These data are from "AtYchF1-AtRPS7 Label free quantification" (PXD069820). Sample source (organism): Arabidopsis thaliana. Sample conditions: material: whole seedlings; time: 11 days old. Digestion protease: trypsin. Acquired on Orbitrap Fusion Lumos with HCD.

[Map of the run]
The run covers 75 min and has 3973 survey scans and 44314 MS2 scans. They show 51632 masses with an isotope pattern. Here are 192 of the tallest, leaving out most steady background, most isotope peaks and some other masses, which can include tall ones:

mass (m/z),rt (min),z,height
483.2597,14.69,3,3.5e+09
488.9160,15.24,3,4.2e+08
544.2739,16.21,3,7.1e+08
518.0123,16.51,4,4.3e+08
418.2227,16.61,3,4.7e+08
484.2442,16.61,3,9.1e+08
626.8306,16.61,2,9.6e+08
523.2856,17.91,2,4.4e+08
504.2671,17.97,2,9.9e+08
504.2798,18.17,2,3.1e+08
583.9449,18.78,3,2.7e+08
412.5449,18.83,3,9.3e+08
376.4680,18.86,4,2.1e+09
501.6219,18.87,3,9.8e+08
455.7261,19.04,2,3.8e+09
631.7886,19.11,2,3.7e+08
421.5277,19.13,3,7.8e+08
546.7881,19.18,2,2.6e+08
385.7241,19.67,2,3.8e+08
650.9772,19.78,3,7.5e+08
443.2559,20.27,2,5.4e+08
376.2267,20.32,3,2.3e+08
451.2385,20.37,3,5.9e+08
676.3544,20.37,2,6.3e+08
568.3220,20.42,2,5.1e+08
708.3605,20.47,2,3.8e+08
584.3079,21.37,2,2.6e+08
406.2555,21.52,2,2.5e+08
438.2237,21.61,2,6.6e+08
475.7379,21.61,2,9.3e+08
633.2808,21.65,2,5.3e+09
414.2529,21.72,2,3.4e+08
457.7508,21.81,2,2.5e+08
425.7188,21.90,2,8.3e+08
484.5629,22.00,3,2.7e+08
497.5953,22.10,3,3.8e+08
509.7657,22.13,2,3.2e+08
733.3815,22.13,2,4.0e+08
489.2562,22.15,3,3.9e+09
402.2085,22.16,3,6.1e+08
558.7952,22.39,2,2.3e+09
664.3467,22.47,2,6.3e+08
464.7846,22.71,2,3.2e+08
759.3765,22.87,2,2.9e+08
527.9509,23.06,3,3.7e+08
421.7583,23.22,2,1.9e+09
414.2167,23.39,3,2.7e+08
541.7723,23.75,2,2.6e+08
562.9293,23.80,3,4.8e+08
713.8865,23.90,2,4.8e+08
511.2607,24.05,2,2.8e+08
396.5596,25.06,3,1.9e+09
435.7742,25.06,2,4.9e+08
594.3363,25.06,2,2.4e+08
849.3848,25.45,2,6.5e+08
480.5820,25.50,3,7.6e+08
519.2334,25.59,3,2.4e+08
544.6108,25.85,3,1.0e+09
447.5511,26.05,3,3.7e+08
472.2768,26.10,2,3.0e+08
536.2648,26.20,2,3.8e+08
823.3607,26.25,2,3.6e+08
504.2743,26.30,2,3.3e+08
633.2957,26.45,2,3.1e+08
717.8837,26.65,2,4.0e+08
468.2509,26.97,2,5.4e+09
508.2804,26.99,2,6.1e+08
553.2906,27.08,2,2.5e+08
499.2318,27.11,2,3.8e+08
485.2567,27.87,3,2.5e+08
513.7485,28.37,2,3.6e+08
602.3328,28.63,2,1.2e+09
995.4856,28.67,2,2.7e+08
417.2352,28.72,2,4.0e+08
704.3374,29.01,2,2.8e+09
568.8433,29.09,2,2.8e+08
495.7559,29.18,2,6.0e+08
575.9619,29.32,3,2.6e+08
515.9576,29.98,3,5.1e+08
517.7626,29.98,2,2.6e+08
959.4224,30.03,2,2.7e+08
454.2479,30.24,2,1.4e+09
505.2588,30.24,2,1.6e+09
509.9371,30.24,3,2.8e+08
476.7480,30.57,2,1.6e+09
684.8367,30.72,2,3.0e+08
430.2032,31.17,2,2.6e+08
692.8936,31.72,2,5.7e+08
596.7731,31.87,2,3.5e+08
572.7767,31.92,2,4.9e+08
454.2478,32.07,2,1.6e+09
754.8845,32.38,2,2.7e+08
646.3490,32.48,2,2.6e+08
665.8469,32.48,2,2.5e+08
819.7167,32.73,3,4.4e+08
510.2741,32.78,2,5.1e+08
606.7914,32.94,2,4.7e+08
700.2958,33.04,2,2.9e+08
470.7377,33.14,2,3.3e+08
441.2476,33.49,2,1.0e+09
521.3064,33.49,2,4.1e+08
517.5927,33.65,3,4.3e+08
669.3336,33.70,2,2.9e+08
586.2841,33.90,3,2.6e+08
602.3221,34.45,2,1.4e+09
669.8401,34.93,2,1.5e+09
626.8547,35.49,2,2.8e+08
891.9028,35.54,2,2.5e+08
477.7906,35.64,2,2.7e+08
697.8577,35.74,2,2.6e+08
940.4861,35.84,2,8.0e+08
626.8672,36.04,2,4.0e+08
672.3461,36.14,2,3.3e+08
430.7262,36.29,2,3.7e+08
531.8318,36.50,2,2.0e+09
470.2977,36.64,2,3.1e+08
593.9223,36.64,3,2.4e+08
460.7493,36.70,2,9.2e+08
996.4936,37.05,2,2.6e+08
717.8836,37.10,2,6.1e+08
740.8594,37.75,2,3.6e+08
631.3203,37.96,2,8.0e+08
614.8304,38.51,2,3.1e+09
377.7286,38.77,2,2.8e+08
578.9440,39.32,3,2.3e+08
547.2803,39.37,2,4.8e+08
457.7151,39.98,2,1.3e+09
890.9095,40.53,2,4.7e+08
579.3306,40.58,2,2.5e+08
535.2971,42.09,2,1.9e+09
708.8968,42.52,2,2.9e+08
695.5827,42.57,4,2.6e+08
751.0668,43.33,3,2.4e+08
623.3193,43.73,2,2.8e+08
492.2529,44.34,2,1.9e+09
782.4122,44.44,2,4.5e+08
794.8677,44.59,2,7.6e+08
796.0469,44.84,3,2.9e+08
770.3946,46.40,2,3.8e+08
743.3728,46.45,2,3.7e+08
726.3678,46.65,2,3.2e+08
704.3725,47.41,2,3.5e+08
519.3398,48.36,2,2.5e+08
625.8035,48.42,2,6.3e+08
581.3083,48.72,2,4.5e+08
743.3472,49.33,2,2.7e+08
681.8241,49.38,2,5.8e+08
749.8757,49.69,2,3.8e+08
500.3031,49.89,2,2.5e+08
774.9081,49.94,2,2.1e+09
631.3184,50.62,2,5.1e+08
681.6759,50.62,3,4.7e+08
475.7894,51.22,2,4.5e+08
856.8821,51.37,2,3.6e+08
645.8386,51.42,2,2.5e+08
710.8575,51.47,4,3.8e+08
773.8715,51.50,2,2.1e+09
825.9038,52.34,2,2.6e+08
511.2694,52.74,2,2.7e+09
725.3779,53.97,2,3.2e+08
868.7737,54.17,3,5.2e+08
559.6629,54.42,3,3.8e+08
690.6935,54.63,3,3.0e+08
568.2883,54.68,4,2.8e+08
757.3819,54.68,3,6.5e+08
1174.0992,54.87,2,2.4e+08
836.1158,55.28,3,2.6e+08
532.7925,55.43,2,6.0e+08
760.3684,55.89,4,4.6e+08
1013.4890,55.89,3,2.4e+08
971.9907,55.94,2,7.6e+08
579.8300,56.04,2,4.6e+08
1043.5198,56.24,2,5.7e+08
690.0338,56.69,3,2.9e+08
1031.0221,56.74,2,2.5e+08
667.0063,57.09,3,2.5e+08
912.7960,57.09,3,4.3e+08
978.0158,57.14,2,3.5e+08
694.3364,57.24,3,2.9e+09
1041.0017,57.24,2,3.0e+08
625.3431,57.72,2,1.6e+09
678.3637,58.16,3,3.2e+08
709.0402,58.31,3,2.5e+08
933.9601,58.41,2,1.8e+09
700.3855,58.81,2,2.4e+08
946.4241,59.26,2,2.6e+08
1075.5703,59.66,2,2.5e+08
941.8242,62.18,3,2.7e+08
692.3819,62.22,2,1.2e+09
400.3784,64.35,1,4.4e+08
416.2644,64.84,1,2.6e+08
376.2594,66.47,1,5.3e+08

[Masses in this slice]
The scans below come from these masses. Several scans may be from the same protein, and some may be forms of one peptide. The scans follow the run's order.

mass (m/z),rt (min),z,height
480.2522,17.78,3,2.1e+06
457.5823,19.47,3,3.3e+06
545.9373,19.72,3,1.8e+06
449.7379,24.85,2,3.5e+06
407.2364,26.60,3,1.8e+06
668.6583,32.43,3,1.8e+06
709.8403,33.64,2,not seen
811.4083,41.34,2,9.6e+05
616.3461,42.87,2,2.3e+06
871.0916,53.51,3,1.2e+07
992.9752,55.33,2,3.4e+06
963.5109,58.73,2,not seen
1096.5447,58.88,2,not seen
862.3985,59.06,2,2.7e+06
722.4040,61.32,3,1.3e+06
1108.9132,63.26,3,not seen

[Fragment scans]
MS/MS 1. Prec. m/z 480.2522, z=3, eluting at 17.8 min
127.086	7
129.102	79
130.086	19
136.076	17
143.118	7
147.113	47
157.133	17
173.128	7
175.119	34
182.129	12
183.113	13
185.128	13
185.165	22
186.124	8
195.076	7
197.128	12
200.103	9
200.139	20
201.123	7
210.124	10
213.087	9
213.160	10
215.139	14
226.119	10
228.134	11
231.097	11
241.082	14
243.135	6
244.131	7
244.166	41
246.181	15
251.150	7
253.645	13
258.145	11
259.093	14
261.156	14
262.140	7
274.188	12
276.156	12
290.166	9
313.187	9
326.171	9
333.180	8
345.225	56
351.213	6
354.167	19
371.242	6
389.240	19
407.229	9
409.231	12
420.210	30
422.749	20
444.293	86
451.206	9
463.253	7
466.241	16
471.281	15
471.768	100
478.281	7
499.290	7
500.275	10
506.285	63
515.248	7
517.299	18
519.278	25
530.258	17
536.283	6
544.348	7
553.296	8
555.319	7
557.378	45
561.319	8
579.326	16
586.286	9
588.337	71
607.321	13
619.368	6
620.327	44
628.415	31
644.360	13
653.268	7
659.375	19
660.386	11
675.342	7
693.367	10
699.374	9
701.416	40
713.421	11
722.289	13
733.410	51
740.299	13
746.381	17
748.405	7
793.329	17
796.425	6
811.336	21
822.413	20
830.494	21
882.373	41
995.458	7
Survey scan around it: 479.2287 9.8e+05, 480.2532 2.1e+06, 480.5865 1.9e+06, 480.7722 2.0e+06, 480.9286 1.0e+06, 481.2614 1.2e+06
Candidate: NQHASDSAALVAVR
Assignment confidence: 99%
Protein: WEB family protein At5g16730, chloroplastic (At5g16730, Q9LFE4)
Identified fragments: 175.119 (y1) | 274.188 (y2) | 345.225 (y3) | 444.293 (y4) | 451.206 (b4) | 557.378 (y5) | 628.415 (y6) | 653.268 (b6) | 722.289 (b7-H2O) | 740.299 (b7) | 793.329 (b8-H2O) | 811.336 (b8) | 882.373 (b9) | 995.458 (b10)
Looks chimeric with: HITNINELPPHR, charge 3, m/z 480.93; its peaks: 251.150 (b2) | 409.231 (y3) | 466.241 (b4) | 506.285 (y4) | 579.326 (b5) | 619.368 (y5) | 693.367 (b6) | 822.413 (b7)

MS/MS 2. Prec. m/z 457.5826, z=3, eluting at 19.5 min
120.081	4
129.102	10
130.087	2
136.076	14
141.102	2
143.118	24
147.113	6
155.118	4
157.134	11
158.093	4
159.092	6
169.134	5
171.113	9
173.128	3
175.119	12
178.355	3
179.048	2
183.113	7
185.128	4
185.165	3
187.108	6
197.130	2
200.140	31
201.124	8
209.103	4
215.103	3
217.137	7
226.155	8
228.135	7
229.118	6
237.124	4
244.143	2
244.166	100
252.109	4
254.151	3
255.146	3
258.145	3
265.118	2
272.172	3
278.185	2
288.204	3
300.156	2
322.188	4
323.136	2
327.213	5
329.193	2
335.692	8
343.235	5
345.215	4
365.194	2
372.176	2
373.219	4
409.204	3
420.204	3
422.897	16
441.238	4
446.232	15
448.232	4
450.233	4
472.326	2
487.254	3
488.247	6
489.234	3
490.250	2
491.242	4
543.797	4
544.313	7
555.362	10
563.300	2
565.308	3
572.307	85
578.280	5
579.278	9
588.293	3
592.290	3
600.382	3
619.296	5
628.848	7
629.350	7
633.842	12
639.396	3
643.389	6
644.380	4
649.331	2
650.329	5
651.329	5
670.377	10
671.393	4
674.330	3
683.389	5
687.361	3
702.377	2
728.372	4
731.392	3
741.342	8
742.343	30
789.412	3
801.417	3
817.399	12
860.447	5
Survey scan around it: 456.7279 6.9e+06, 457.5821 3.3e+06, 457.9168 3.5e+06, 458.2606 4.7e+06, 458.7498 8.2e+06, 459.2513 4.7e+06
Candidate: NLGLRPGATANMR
Assignment confidence: 99%
Protein: Eukaryotic translation initiation factor isoform 4G-1 (EIF(ISO)4G1, Q93ZT6)
Identified fragments: 158.093 (y1-NH3) | 175.119 (y1) | 200.140 (a2) | 228.135 (b2) | 327.213 (internal-GLR) | 409.204 (y8 2+) | 420.204 (y3) | 487.254 (y9 2+) | 491.242 (y4) | 543.797 (y10 2+) | 563.300 (y11-H2O 2+) | 572.307 (y11 2+) | 592.290 (y5) | 628.848 (y12 2+) | 629.350 (y12 2+ iso1) | 817.399 (y8)

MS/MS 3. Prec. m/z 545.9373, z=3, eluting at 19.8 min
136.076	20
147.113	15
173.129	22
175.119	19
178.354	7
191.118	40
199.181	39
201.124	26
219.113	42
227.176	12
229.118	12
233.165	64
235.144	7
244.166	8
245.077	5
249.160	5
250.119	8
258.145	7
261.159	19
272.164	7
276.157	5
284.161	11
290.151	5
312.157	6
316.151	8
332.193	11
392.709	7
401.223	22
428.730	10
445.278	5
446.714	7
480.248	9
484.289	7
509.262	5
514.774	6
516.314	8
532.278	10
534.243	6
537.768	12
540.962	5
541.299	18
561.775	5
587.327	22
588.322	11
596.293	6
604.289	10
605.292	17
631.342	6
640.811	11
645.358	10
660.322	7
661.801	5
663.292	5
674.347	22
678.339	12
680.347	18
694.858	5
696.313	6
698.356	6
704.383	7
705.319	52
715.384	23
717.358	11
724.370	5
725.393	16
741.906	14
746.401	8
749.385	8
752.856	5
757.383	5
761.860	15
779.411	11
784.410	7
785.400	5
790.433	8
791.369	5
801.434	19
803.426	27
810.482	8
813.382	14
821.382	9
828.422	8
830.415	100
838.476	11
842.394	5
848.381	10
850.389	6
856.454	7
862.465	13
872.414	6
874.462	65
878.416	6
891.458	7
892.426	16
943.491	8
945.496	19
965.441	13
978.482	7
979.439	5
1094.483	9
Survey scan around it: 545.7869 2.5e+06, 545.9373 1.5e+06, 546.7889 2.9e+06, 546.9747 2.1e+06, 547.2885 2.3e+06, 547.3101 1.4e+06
Candidate: LLSDLESSKEEEEK
Assignment confidence: 99%
Protein: WEB family protein At5g16730, chloroplastic (At5g16730, Q9LFE4)
Identified fragments: 147.113 (y1) | 199.181 (a2) | 227.176 (b2) | 258.145 (y2-H2O) | 276.157 (y2) | 534.243 (y4) | 604.289 (y10 2+) | 661.801 (y11 2+) | 663.292 (y5) | 696.313 (y12-H2O 2+) | 705.319 (y12 2+) | 752.856 (y13-H2O 2+) | 761.860 (y13 2+) | 791.369 (y6) | 878.416 (y7) | 965.441 (y8) | 1094.483 (y9)
Looks chimeric with: FAAGTEAIANK, charge 2, m/z 546.79; its peaks: 219.113 (b2) | 290.151 (b3) | 332.193 (y3) | 445.278 (y4) | 516.314 (y5) | 645.358 (y6) | 746.401 (y7) | 803.426 (y8) | 874.462 (y9) | 945.496 (y10)

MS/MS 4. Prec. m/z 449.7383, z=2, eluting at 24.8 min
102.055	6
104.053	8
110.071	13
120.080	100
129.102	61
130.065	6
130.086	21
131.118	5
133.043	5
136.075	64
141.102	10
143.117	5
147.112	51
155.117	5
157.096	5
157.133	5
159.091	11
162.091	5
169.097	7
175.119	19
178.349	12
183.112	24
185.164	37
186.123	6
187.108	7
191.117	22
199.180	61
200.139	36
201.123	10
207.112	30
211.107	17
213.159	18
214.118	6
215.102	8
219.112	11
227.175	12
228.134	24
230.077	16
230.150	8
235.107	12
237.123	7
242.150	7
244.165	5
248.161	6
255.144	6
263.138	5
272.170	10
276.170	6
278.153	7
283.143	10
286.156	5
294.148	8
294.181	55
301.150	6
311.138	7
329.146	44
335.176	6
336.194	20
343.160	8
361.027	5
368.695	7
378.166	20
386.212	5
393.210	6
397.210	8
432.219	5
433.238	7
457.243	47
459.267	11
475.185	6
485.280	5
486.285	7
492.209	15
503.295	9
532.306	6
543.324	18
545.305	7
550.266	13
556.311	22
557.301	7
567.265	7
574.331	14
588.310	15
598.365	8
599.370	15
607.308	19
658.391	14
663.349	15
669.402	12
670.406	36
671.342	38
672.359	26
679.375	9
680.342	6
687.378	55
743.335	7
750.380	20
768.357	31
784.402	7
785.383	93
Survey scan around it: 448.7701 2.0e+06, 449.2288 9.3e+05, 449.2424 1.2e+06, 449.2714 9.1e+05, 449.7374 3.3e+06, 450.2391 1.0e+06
Candidate: INDVYFK
Assignment confidence: 99%
Protein: Eukaryotic translation initiation factor isoform 4G-1 (EIF(ISO)4G1, Q93ZT6)
Identified fragments: 120.080 (immonium F) | 129.102 (y1-H2O) | 130.086 (y1-NH3) | 136.075 (immonium Y) | 147.112 (y1) | 200.139 (a2) | 211.107 (b2-NH3) | 228.134 (b2) | 276.170 (y2-H2O) | 294.181 (y2) | 329.146 (internal-NDV) | 343.160 (b3) | 378.166 (internal-DVY) | 457.243 (y3) | 492.209 (internal-NDVY) | 556.311 (y4) | 671.342 (y5) | 768.357 (y6-NH3) | 785.383 (y6)

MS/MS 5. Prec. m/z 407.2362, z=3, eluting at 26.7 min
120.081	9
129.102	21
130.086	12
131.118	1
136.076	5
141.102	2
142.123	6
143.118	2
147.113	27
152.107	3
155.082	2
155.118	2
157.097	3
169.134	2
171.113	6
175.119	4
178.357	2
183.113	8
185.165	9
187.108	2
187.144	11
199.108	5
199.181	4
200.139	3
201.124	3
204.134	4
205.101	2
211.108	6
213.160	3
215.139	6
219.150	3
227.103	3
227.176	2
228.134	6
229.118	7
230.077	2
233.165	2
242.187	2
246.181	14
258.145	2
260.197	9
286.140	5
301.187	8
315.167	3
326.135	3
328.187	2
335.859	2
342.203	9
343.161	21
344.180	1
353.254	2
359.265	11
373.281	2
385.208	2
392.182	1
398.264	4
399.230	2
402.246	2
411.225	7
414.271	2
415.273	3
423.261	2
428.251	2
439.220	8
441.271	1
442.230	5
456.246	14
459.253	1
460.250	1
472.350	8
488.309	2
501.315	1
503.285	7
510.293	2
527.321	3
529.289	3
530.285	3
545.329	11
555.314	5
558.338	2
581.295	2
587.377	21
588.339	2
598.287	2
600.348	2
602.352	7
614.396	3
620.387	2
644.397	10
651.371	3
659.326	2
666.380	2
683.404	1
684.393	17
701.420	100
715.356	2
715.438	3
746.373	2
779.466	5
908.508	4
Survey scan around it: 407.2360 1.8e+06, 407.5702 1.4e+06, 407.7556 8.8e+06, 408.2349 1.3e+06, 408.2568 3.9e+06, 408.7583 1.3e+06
Candidate: LTPEKYDLLK
Assignment confidence: 99%
Protein: Eukaryotic translation initiation factor isoform 4G-1 (EIF(ISO)4G1, Q93ZT6)
Identified fragments: 129.102 (y1-H2O) | 130.086 (y1-NH3) | 136.076 (immonium Y) | 147.113 (y1) | 187.144 (y3 2+) | 215.139 (b2) | 242.187 (y2-H2O) | 260.197 (y2) | 335.859 (y8 3+) | 373.281 (y3) | 488.309 (y4) | 503.285 (y8 2+) | 651.371 (y5) | 779.466 (y6) | 908.508 (y7)

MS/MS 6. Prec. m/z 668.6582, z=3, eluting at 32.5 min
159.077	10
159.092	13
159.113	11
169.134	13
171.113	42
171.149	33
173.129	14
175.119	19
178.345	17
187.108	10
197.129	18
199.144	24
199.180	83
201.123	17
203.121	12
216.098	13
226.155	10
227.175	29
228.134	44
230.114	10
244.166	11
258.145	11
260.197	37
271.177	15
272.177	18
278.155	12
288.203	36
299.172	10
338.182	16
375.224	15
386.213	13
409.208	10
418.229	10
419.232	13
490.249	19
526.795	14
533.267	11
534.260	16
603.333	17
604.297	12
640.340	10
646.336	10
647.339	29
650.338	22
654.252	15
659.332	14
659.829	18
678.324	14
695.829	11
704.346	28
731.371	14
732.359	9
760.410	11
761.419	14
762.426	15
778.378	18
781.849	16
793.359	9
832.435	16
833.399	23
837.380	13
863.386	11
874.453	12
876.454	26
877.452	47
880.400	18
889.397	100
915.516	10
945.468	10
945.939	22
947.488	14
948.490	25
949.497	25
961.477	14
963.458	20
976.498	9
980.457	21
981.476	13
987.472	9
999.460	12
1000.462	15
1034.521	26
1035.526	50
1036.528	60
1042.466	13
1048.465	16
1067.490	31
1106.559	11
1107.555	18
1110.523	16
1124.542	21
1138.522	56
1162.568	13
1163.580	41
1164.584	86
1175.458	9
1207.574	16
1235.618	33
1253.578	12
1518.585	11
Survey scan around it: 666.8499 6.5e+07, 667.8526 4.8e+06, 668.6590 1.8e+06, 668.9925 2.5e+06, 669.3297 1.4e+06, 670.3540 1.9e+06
Candidate: LLSQGDHEYETQIDDLK
Assignment confidence: 99%
Protein: WEB family protein At5g16730, chloroplastic (At5g16730, Q9LFE4)
Identified fragments: 199.180 (a2) | 227.175 (b2) | 260.197 (y2) | 375.224 (y3) | 490.249 (y4) | 603.333 (y5) | 695.829 (y11 2+) | 781.849 (y13 2+) | 832.435 (y7) | 837.380 (y14-NH3 2+) | 863.386 (b8-NH3) | 880.400 (b8) | 889.397 (y15 2+) | 945.939 (y16 2+) | 961.477 (y8) | 1124.542 (y9) | 1253.578 (y10)
Looks chimeric with: VVASFEGNFPNR, charge 2, m/z 668.84; its peaks: 175.119 (y1) | 199.144 (b2) | 386.213 (y3) | 704.346 (y6) | 980.457 (y8) | 1067.490 (y9) | 1138.522 (y10)

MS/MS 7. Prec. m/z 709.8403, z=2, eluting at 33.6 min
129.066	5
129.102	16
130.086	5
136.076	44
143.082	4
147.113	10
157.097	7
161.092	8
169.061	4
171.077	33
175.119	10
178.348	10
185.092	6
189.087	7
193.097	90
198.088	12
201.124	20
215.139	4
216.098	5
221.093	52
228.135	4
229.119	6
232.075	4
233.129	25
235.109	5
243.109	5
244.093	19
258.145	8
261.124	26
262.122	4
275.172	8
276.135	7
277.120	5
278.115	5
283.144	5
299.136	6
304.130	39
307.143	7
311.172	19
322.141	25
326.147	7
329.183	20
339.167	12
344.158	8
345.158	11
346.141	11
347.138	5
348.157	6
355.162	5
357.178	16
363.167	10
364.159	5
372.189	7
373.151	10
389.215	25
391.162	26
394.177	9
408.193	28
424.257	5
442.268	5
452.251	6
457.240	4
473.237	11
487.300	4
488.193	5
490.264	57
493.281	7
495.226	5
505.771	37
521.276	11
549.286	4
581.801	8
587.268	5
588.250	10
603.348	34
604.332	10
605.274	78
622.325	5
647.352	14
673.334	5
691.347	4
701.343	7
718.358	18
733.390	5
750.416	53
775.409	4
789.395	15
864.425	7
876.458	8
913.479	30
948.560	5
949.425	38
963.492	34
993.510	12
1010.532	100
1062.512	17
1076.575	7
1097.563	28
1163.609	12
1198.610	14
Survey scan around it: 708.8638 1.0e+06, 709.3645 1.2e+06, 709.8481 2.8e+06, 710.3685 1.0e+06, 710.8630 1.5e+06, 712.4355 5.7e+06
Candidate: EGGLIC(+57.02)ALPNSC(+57.02)K
Assignment confidence: 99%
Protein: SEC12-like protein 2 (STL2P, Q39221)
Identified fragments: 129.102 (y1-H2O) | 130.086 (y1-NH3) | 147.113 (y1) | 169.061 (b2-H2O) | 216.098 (a3) | 244.093 (b3) | 307.143 (y2) | 329.183 (a4) | 339.167 (b4-H2O) | 357.178 (b4) | 394.177 (y3) | 452.251 (b5-H2O) | 587.268 (y5-H2O) | 588.250 (y5-NH3) | 605.274 (y5) | 718.358 (y6) | 789.395 (y7) | 949.425 (y8) | 1062.512 (y9)
Looks chimeric with: GYTSPYFITNQK, charge 2, m/z 709.85; its peaks: 221.093 (b2) | 275.172 (y2) | 322.141 (b3) | 389.215 (y3) | 490.264 (y4) | 603.348 (y5) | 750.416 (y6) | 913.479 (y7) | 1010.532 (y8) | 1097.563 (y9) | 1198.610 (y10)

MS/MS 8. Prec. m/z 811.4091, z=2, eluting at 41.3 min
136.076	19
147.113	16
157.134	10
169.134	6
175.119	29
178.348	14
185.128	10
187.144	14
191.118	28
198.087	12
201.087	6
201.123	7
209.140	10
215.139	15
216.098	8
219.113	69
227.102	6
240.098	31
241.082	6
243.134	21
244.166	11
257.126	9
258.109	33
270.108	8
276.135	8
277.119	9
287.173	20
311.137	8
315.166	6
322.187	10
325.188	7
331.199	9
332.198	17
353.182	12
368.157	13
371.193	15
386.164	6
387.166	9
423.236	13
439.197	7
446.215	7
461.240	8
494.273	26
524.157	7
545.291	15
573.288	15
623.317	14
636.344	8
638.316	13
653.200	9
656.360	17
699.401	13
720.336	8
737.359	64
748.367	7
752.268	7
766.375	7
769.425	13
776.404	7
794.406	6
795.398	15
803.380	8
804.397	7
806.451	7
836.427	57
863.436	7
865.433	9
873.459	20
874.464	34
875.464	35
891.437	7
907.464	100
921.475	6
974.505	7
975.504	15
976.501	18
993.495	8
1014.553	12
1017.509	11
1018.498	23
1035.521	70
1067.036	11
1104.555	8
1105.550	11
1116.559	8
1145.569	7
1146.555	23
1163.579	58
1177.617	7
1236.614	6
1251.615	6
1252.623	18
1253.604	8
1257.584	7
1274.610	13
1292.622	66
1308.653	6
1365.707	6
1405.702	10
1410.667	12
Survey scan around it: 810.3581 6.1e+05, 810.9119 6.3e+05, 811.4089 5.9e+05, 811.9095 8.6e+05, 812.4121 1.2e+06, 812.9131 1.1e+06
Candidate: no peptide assigned

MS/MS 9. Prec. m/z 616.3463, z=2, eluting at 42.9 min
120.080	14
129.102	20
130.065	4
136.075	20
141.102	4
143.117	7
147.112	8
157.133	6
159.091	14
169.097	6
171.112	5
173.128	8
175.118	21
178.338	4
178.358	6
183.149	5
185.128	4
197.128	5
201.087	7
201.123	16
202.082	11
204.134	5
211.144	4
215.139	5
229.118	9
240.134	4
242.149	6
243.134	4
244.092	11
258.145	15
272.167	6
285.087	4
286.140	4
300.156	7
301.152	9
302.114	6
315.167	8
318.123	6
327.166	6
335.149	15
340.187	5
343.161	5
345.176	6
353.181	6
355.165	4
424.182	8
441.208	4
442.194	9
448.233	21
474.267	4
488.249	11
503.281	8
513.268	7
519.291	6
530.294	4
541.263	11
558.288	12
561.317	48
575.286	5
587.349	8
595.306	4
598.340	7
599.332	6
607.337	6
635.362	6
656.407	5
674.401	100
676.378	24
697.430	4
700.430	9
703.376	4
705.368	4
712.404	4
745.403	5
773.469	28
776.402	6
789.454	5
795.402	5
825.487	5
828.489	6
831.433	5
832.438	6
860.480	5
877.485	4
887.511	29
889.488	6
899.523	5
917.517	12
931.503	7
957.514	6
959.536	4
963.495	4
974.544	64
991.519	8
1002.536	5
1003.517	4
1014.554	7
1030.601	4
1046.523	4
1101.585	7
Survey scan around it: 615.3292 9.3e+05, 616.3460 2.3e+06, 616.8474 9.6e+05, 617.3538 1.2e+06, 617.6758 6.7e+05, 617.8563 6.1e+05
Candidate: SGISNVILIC(+57.02)R
Assignment confidence: 99%
Protein: SEC12-like protein 2 (STL2P, Q39221)
Identified fragments: 143.117 (internal-GI-CO) | 171.112 (internal-GI) | 173.128 (internal-IS-CO) | 175.118 (y1) | 201.123 (internal-IS) | 202.082 (internal-SN) | 240.134 (b3-H2O) | 258.145 (b3) | 301.152 (internal-SNV) | 315.167 (internal-ISN) | 318.123 (y2-NH3) | 327.166 (b4-H2O) | 335.149 (y2) | 345.176 (b4) | 441.208 (b5-H2O) | 442.194 (b5-NH3) | 448.233 (y3) | 530.294 (a6) | 541.263 (b6-NH3) | 558.288 (b6) | 561.317 (y4) | 607.337 (p-H2O 2+) | 674.401 (y5) | 773.469 (y6) | 887.511 (y7) | 957.514 (y8-NH3) | 974.544 (y8)

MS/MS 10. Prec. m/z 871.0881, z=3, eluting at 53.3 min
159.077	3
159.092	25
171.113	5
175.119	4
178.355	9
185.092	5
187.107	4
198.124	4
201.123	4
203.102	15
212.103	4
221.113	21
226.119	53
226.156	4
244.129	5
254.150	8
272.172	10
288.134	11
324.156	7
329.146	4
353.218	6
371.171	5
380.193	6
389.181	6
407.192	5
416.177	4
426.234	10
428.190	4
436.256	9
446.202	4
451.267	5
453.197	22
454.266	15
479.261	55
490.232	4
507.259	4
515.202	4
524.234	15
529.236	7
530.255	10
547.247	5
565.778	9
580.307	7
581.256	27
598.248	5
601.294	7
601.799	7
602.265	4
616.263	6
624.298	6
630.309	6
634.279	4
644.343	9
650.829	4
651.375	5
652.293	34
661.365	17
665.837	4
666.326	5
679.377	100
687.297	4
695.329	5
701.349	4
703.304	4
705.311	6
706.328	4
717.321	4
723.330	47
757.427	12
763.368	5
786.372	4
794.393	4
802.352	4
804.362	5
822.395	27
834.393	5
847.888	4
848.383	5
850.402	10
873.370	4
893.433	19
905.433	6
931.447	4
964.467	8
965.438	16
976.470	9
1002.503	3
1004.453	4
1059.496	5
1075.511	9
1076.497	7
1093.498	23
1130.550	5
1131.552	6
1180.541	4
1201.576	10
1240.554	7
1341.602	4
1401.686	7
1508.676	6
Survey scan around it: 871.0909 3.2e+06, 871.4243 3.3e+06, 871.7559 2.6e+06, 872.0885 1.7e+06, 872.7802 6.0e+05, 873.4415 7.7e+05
Candidate: no confident match

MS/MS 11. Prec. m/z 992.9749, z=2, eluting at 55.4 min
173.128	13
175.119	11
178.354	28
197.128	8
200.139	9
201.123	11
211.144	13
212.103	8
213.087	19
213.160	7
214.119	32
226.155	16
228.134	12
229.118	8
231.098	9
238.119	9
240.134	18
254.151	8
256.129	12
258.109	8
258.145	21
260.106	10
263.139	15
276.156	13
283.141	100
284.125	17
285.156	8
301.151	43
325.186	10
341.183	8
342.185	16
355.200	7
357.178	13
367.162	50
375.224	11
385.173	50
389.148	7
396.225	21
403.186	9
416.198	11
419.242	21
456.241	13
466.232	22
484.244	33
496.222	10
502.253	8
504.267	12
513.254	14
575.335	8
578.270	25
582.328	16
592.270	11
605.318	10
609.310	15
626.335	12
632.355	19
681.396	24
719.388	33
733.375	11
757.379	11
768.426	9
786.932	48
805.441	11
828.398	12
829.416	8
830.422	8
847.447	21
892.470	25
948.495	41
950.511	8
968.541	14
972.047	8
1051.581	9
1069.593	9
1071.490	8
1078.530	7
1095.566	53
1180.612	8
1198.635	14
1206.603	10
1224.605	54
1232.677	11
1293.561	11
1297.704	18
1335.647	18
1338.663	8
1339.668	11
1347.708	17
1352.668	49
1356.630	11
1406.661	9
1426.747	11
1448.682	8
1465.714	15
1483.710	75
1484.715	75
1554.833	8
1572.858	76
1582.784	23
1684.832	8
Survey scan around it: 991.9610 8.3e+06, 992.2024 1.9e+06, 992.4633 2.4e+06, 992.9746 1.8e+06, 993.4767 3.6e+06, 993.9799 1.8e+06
Candidate: ETATVMQEFTQSGGVRPF
Assignment confidence: 99%
Protein: Proteasome subunit alpha type-2-A (PAB1, O23708) (or a close relative)
Identified fragments: 213.087 (b2-H2O) | 214.119 (internal-GGV) | 231.098 (b2) | 263.139 (y2) | 284.125 (b3-H2O) | 301.151 (internal-SGGV) | 385.173 (b4-H2O) | 389.148 (internal-MQE) | 403.186 (b4) | 419.242 (y3) | 466.232 (y9-NH3 2+) | 484.244 (b5-H2O) | 502.253 (b5) | 575.335 (y5) | 632.355 (y6) | 719.388 (y7) | 830.422 (y8-NH3) | 847.447 (y8) | 948.495 (y9) | 1078.530 (y10-NH3) | 1095.566 (y10) | 1206.603 (y11-H2O) | 1224.605 (y11) | 1335.647 (y12-NH3) | 1352.668 (y12) | 1483.710 (y13) | 1484.715 (y13 iso1) | 1582.784 (y14)

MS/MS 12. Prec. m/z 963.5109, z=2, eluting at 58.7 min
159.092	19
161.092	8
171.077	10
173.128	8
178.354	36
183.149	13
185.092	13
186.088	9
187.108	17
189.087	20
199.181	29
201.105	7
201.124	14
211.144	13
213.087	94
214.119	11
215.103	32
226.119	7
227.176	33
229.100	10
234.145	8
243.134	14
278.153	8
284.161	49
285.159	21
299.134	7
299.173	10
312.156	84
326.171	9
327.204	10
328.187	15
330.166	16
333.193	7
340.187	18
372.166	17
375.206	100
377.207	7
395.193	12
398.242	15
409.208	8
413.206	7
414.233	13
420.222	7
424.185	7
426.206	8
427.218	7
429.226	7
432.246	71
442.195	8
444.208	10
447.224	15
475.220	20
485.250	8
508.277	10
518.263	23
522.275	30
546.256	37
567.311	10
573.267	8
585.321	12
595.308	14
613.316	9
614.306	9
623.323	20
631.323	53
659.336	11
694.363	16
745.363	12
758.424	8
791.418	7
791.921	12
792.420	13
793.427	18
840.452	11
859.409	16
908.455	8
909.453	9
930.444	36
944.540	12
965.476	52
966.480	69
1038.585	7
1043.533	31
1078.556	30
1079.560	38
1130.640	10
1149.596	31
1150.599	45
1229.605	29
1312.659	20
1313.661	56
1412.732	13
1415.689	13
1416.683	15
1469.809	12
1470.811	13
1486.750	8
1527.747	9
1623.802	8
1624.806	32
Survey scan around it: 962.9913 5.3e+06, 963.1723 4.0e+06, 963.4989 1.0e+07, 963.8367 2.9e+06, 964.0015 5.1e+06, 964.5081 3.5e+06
Candidate: ILVNAWWLANNPNSWK
Assignment confidence: 90%
Protein: Trans-cinnamate 4-monooxygenase (CYP73A5, P92994)
Identified fragments: 159.092 (immonium W) | 199.181 (a2) | 227.176 (b2) | 333.193 (y2) | 420.222 (y3) | 522.275 (y9 2+) | 613.316 (y5-H2O) | 631.323 (y5) | 745.363 (y6) | 859.409 (y7) | 930.444 (y8) | 1043.533 (y9) | 1229.605 (y10) | 1415.689 (y11) | 1416.683 (y11 iso1) | 1486.750 (y12)
Looks chimeric with: TSLPDVYAIGDVATFPMK, charge 2, m/z 962.99; its peaks: 189.087 (b2) | 278.153 (y2) | 375.206 (y3) | 623.323 (y5) | 694.363 (y6) | 793.427 (y7) | 908.455 (y8) | 965.476 (y9) | 1078.556 (y10) | 1149.596 (y11) | 1312.659 (y12)

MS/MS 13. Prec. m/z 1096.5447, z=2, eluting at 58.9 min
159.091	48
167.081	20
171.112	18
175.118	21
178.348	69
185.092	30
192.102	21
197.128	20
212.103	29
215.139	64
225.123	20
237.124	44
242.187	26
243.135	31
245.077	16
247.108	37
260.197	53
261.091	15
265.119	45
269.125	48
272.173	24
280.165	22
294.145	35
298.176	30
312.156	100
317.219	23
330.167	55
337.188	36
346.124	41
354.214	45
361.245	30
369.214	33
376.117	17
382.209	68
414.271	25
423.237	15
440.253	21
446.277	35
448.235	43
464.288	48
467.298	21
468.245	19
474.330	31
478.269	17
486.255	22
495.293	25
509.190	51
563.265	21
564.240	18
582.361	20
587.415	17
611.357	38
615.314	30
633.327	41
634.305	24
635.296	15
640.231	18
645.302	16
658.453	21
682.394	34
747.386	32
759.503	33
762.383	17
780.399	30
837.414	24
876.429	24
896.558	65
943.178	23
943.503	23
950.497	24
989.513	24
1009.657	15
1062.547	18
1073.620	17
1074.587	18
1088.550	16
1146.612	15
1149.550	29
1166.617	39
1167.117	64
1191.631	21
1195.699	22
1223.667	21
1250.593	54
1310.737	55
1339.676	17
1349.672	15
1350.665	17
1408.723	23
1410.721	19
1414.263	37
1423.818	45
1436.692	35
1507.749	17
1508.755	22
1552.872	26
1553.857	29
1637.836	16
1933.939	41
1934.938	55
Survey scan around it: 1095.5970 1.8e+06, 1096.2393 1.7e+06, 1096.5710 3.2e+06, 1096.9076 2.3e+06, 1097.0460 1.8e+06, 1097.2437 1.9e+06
Candidate: YTEDMELDDAIHTAILTLK
Assignment confidence: 99%
Protein: Proteasome subunit alpha type-2-A (PAB1, O23708) (or a close relative)
Identified fragments: 237.124 (a2) | 242.187 (y2-H2O) | 247.108 (b2-H2O) | 260.197 (y2) | 265.119 (b2) | 361.245 (y3) | 474.330 (y4) | 509.190 (b4) | 587.415 (y5) | 640.231 (b5) | 658.453 (y6) | 759.503 (y7) | 896.558 (y8) | 1195.699 (y11) | 1310.737 (y12) | 1423.818 (y13) | 1552.872 (y14)

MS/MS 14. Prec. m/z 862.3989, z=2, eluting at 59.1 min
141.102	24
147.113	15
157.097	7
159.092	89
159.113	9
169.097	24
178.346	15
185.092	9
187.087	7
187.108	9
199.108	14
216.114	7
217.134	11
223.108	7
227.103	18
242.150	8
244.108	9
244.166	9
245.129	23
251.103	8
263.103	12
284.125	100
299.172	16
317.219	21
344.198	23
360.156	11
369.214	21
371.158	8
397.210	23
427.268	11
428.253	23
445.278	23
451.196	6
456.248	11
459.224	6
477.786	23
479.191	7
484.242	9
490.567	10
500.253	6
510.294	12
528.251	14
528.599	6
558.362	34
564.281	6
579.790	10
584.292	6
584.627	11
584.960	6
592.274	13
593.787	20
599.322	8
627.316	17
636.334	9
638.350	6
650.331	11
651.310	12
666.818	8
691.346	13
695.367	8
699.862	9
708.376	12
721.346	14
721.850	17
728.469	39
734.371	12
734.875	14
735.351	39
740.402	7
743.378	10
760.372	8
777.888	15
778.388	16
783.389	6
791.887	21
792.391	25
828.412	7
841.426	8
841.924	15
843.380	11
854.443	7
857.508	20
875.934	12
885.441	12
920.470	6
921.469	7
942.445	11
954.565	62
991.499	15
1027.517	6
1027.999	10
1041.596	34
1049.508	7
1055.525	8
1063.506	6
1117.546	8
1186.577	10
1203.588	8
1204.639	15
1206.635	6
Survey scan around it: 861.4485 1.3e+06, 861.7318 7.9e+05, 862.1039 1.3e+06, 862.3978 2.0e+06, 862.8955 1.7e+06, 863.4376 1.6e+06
Candidate: unassigned

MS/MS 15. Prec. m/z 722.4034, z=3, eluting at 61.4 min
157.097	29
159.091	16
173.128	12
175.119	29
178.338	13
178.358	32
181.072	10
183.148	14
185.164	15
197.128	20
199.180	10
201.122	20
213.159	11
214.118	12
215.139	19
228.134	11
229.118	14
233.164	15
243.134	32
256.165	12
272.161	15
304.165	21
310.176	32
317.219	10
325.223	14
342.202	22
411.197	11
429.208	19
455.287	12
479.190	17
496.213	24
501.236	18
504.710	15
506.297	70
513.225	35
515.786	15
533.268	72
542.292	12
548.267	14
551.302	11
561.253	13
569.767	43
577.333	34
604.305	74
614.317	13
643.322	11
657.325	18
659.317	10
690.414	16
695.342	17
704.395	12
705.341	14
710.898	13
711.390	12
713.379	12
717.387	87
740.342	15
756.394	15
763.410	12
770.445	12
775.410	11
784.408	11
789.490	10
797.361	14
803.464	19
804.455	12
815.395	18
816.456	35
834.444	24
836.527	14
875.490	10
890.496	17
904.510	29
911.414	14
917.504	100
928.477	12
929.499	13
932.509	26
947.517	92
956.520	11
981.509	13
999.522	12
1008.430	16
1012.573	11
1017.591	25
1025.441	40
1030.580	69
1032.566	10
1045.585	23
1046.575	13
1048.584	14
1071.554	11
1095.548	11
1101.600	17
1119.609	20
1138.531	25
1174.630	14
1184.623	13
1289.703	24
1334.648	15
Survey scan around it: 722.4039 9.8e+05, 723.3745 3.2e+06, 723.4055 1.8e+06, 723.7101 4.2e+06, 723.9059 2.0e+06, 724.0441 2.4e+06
Candidate: (+43.01)-LVQIEHALTAVGSGQTSLGIK
Assignment confidence: 85%
Close rivals: other [15%]
Protein: Proteasome subunit alpha type-2-A (PAB1, O23708) (or a close relative)
Identified fragments: 157.097 (b1) | 256.165 (b2) | 317.219 (y3) | 515.786 (b9-H2O 2+) | 551.302 (b10-H2O 2+) | 763.410 (b6) | 803.464 (y8) | 834.444 (b7) | 890.496 (y9) | 929.499 (y10-H2O) | 947.517 (b8) | 1030.580 (b9-H2O) | 1046.575 (y11) | 1048.584 (b9) | 1101.600 (b10-H2O) | 1119.609 (b10)

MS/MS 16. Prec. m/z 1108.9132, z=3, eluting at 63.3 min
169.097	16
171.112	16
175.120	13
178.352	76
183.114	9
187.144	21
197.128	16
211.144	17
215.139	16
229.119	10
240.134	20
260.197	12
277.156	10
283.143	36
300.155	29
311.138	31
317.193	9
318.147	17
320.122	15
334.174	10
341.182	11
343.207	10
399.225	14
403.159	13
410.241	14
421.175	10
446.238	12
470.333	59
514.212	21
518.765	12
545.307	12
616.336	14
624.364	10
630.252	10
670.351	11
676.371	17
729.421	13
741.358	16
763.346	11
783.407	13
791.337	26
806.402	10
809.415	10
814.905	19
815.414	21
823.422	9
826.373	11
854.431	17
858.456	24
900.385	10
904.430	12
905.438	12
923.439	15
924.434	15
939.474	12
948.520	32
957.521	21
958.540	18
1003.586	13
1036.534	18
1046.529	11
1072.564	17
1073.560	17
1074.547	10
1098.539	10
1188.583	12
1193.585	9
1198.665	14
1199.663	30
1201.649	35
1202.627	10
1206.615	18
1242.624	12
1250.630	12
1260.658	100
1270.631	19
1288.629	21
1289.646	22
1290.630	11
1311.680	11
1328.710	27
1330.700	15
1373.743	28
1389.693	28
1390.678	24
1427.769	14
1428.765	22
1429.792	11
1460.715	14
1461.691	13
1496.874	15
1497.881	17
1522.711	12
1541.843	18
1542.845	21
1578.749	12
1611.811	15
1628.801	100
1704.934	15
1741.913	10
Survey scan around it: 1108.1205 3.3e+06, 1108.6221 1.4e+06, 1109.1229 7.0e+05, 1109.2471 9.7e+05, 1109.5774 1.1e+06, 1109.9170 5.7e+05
Candidate: TLPVVNPATEDIIGYIPAATSEDVELAVEAAR
Assignment confidence: 99%
Protein: Aminoaldehyde dehydrogenase ALDH10A9, peroxisomal (ALDH10A9, Q9STS1)
Identified fragments: 175.120 (y1) | 187.144 (a2) | 197.128 (b2-H2O) | 215.139 (b2) | 240.134 (internal-PAA) | 300.155 (y6-NH3 2+) | 317.193 (y3) | 334.174 (internal-IGY) | 341.182 (internal-PAAT) | 446.238 (y4) | 514.212 (internal-PATED) | 545.307 (y5) | 616.336 (y6) | 624.364 (b6) | 729.421 (y7) | 806.402 (y16-NH3 2+) | 814.905 (y16 2+) | 815.414 (y16 2+ iso1) | 858.456 (y8) | 957.521 (y9) | 1072.564 (y10) | 1073.560 (y10 iso1) | 1270.631 (y12-H2O) | 1288.629 (y12) | 1389.693 (y13) | 1460.715 (y14) | 1611.811 (y16-NH3) | 1628.801 (y16) | 1741.913 (y17)

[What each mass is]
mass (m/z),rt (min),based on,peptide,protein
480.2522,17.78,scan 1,NQHASDSAALVAVR,At5g16730
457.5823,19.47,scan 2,NLGLRPGATANMR,EIF(ISO)4G1
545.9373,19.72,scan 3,LLSDLESSKEEEEK,At5g16730
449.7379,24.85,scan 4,INDVYFK,EIF(ISO)4G1
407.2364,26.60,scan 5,LTPEKYDLLK,EIF(ISO)4G1
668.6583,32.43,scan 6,LLSQGDHEYETQIDDLK,At5g16730
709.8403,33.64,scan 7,EGGLIC(+57.02)ALPNSC(+57.02)K,STL2P
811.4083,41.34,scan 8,unassigned,-
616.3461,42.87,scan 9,SGISNVILIC(+57.02)R,STL2P
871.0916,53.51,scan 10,unassigned,-
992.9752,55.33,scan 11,ETATVMQEFTQSGGVRPF,PAB1 (or a close relative)
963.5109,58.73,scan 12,ILVNAWWLANNPNSWK,CYP73A5
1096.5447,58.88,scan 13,YTEDMELDDAIHTAILTLK,PAB1 (or a close relative)
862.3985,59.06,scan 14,unassigned,-
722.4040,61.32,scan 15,(+43.01)-LVQIEHALTAVGSGQTSLGIK,PAB1 (or a close relative)
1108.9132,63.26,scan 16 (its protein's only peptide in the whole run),TLPVVNPATEDIIGYIPAATSEDVELAVEAAR,ALDH10A9 (rests on one peptide)

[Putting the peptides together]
- Scans 1, 3 and 6: 3 peptides of WEB family protein At5g16730, chloroplastic (At5g16730, Q9LFE4). These scans cover residues 187-200, 448-461 and 487-503 of its 853 residues.
- Scans 2, 4 and 5: 3 peptides of Eukaryotic translation initiation factor isoform 4G-1 (EIF(ISO)4G1, Q93ZT6). These scans cover residues 226-235, 406-412 and 464-476 of its 780 residues.
- Scans 7 and 9: 2 peptides of SEC12-like protein 2 (STL2P, Q39221). These scans cover residues 71-81 and 113-125 of its 393 residues.
- Scans 11, 13 and 15: 3 peptides of Proteasome subunit alpha type-2-A (PAB1, O23708). These scans cover residues 19-39, 113-130 and 178-196 of its 235 residues. Each could also come from a close relative.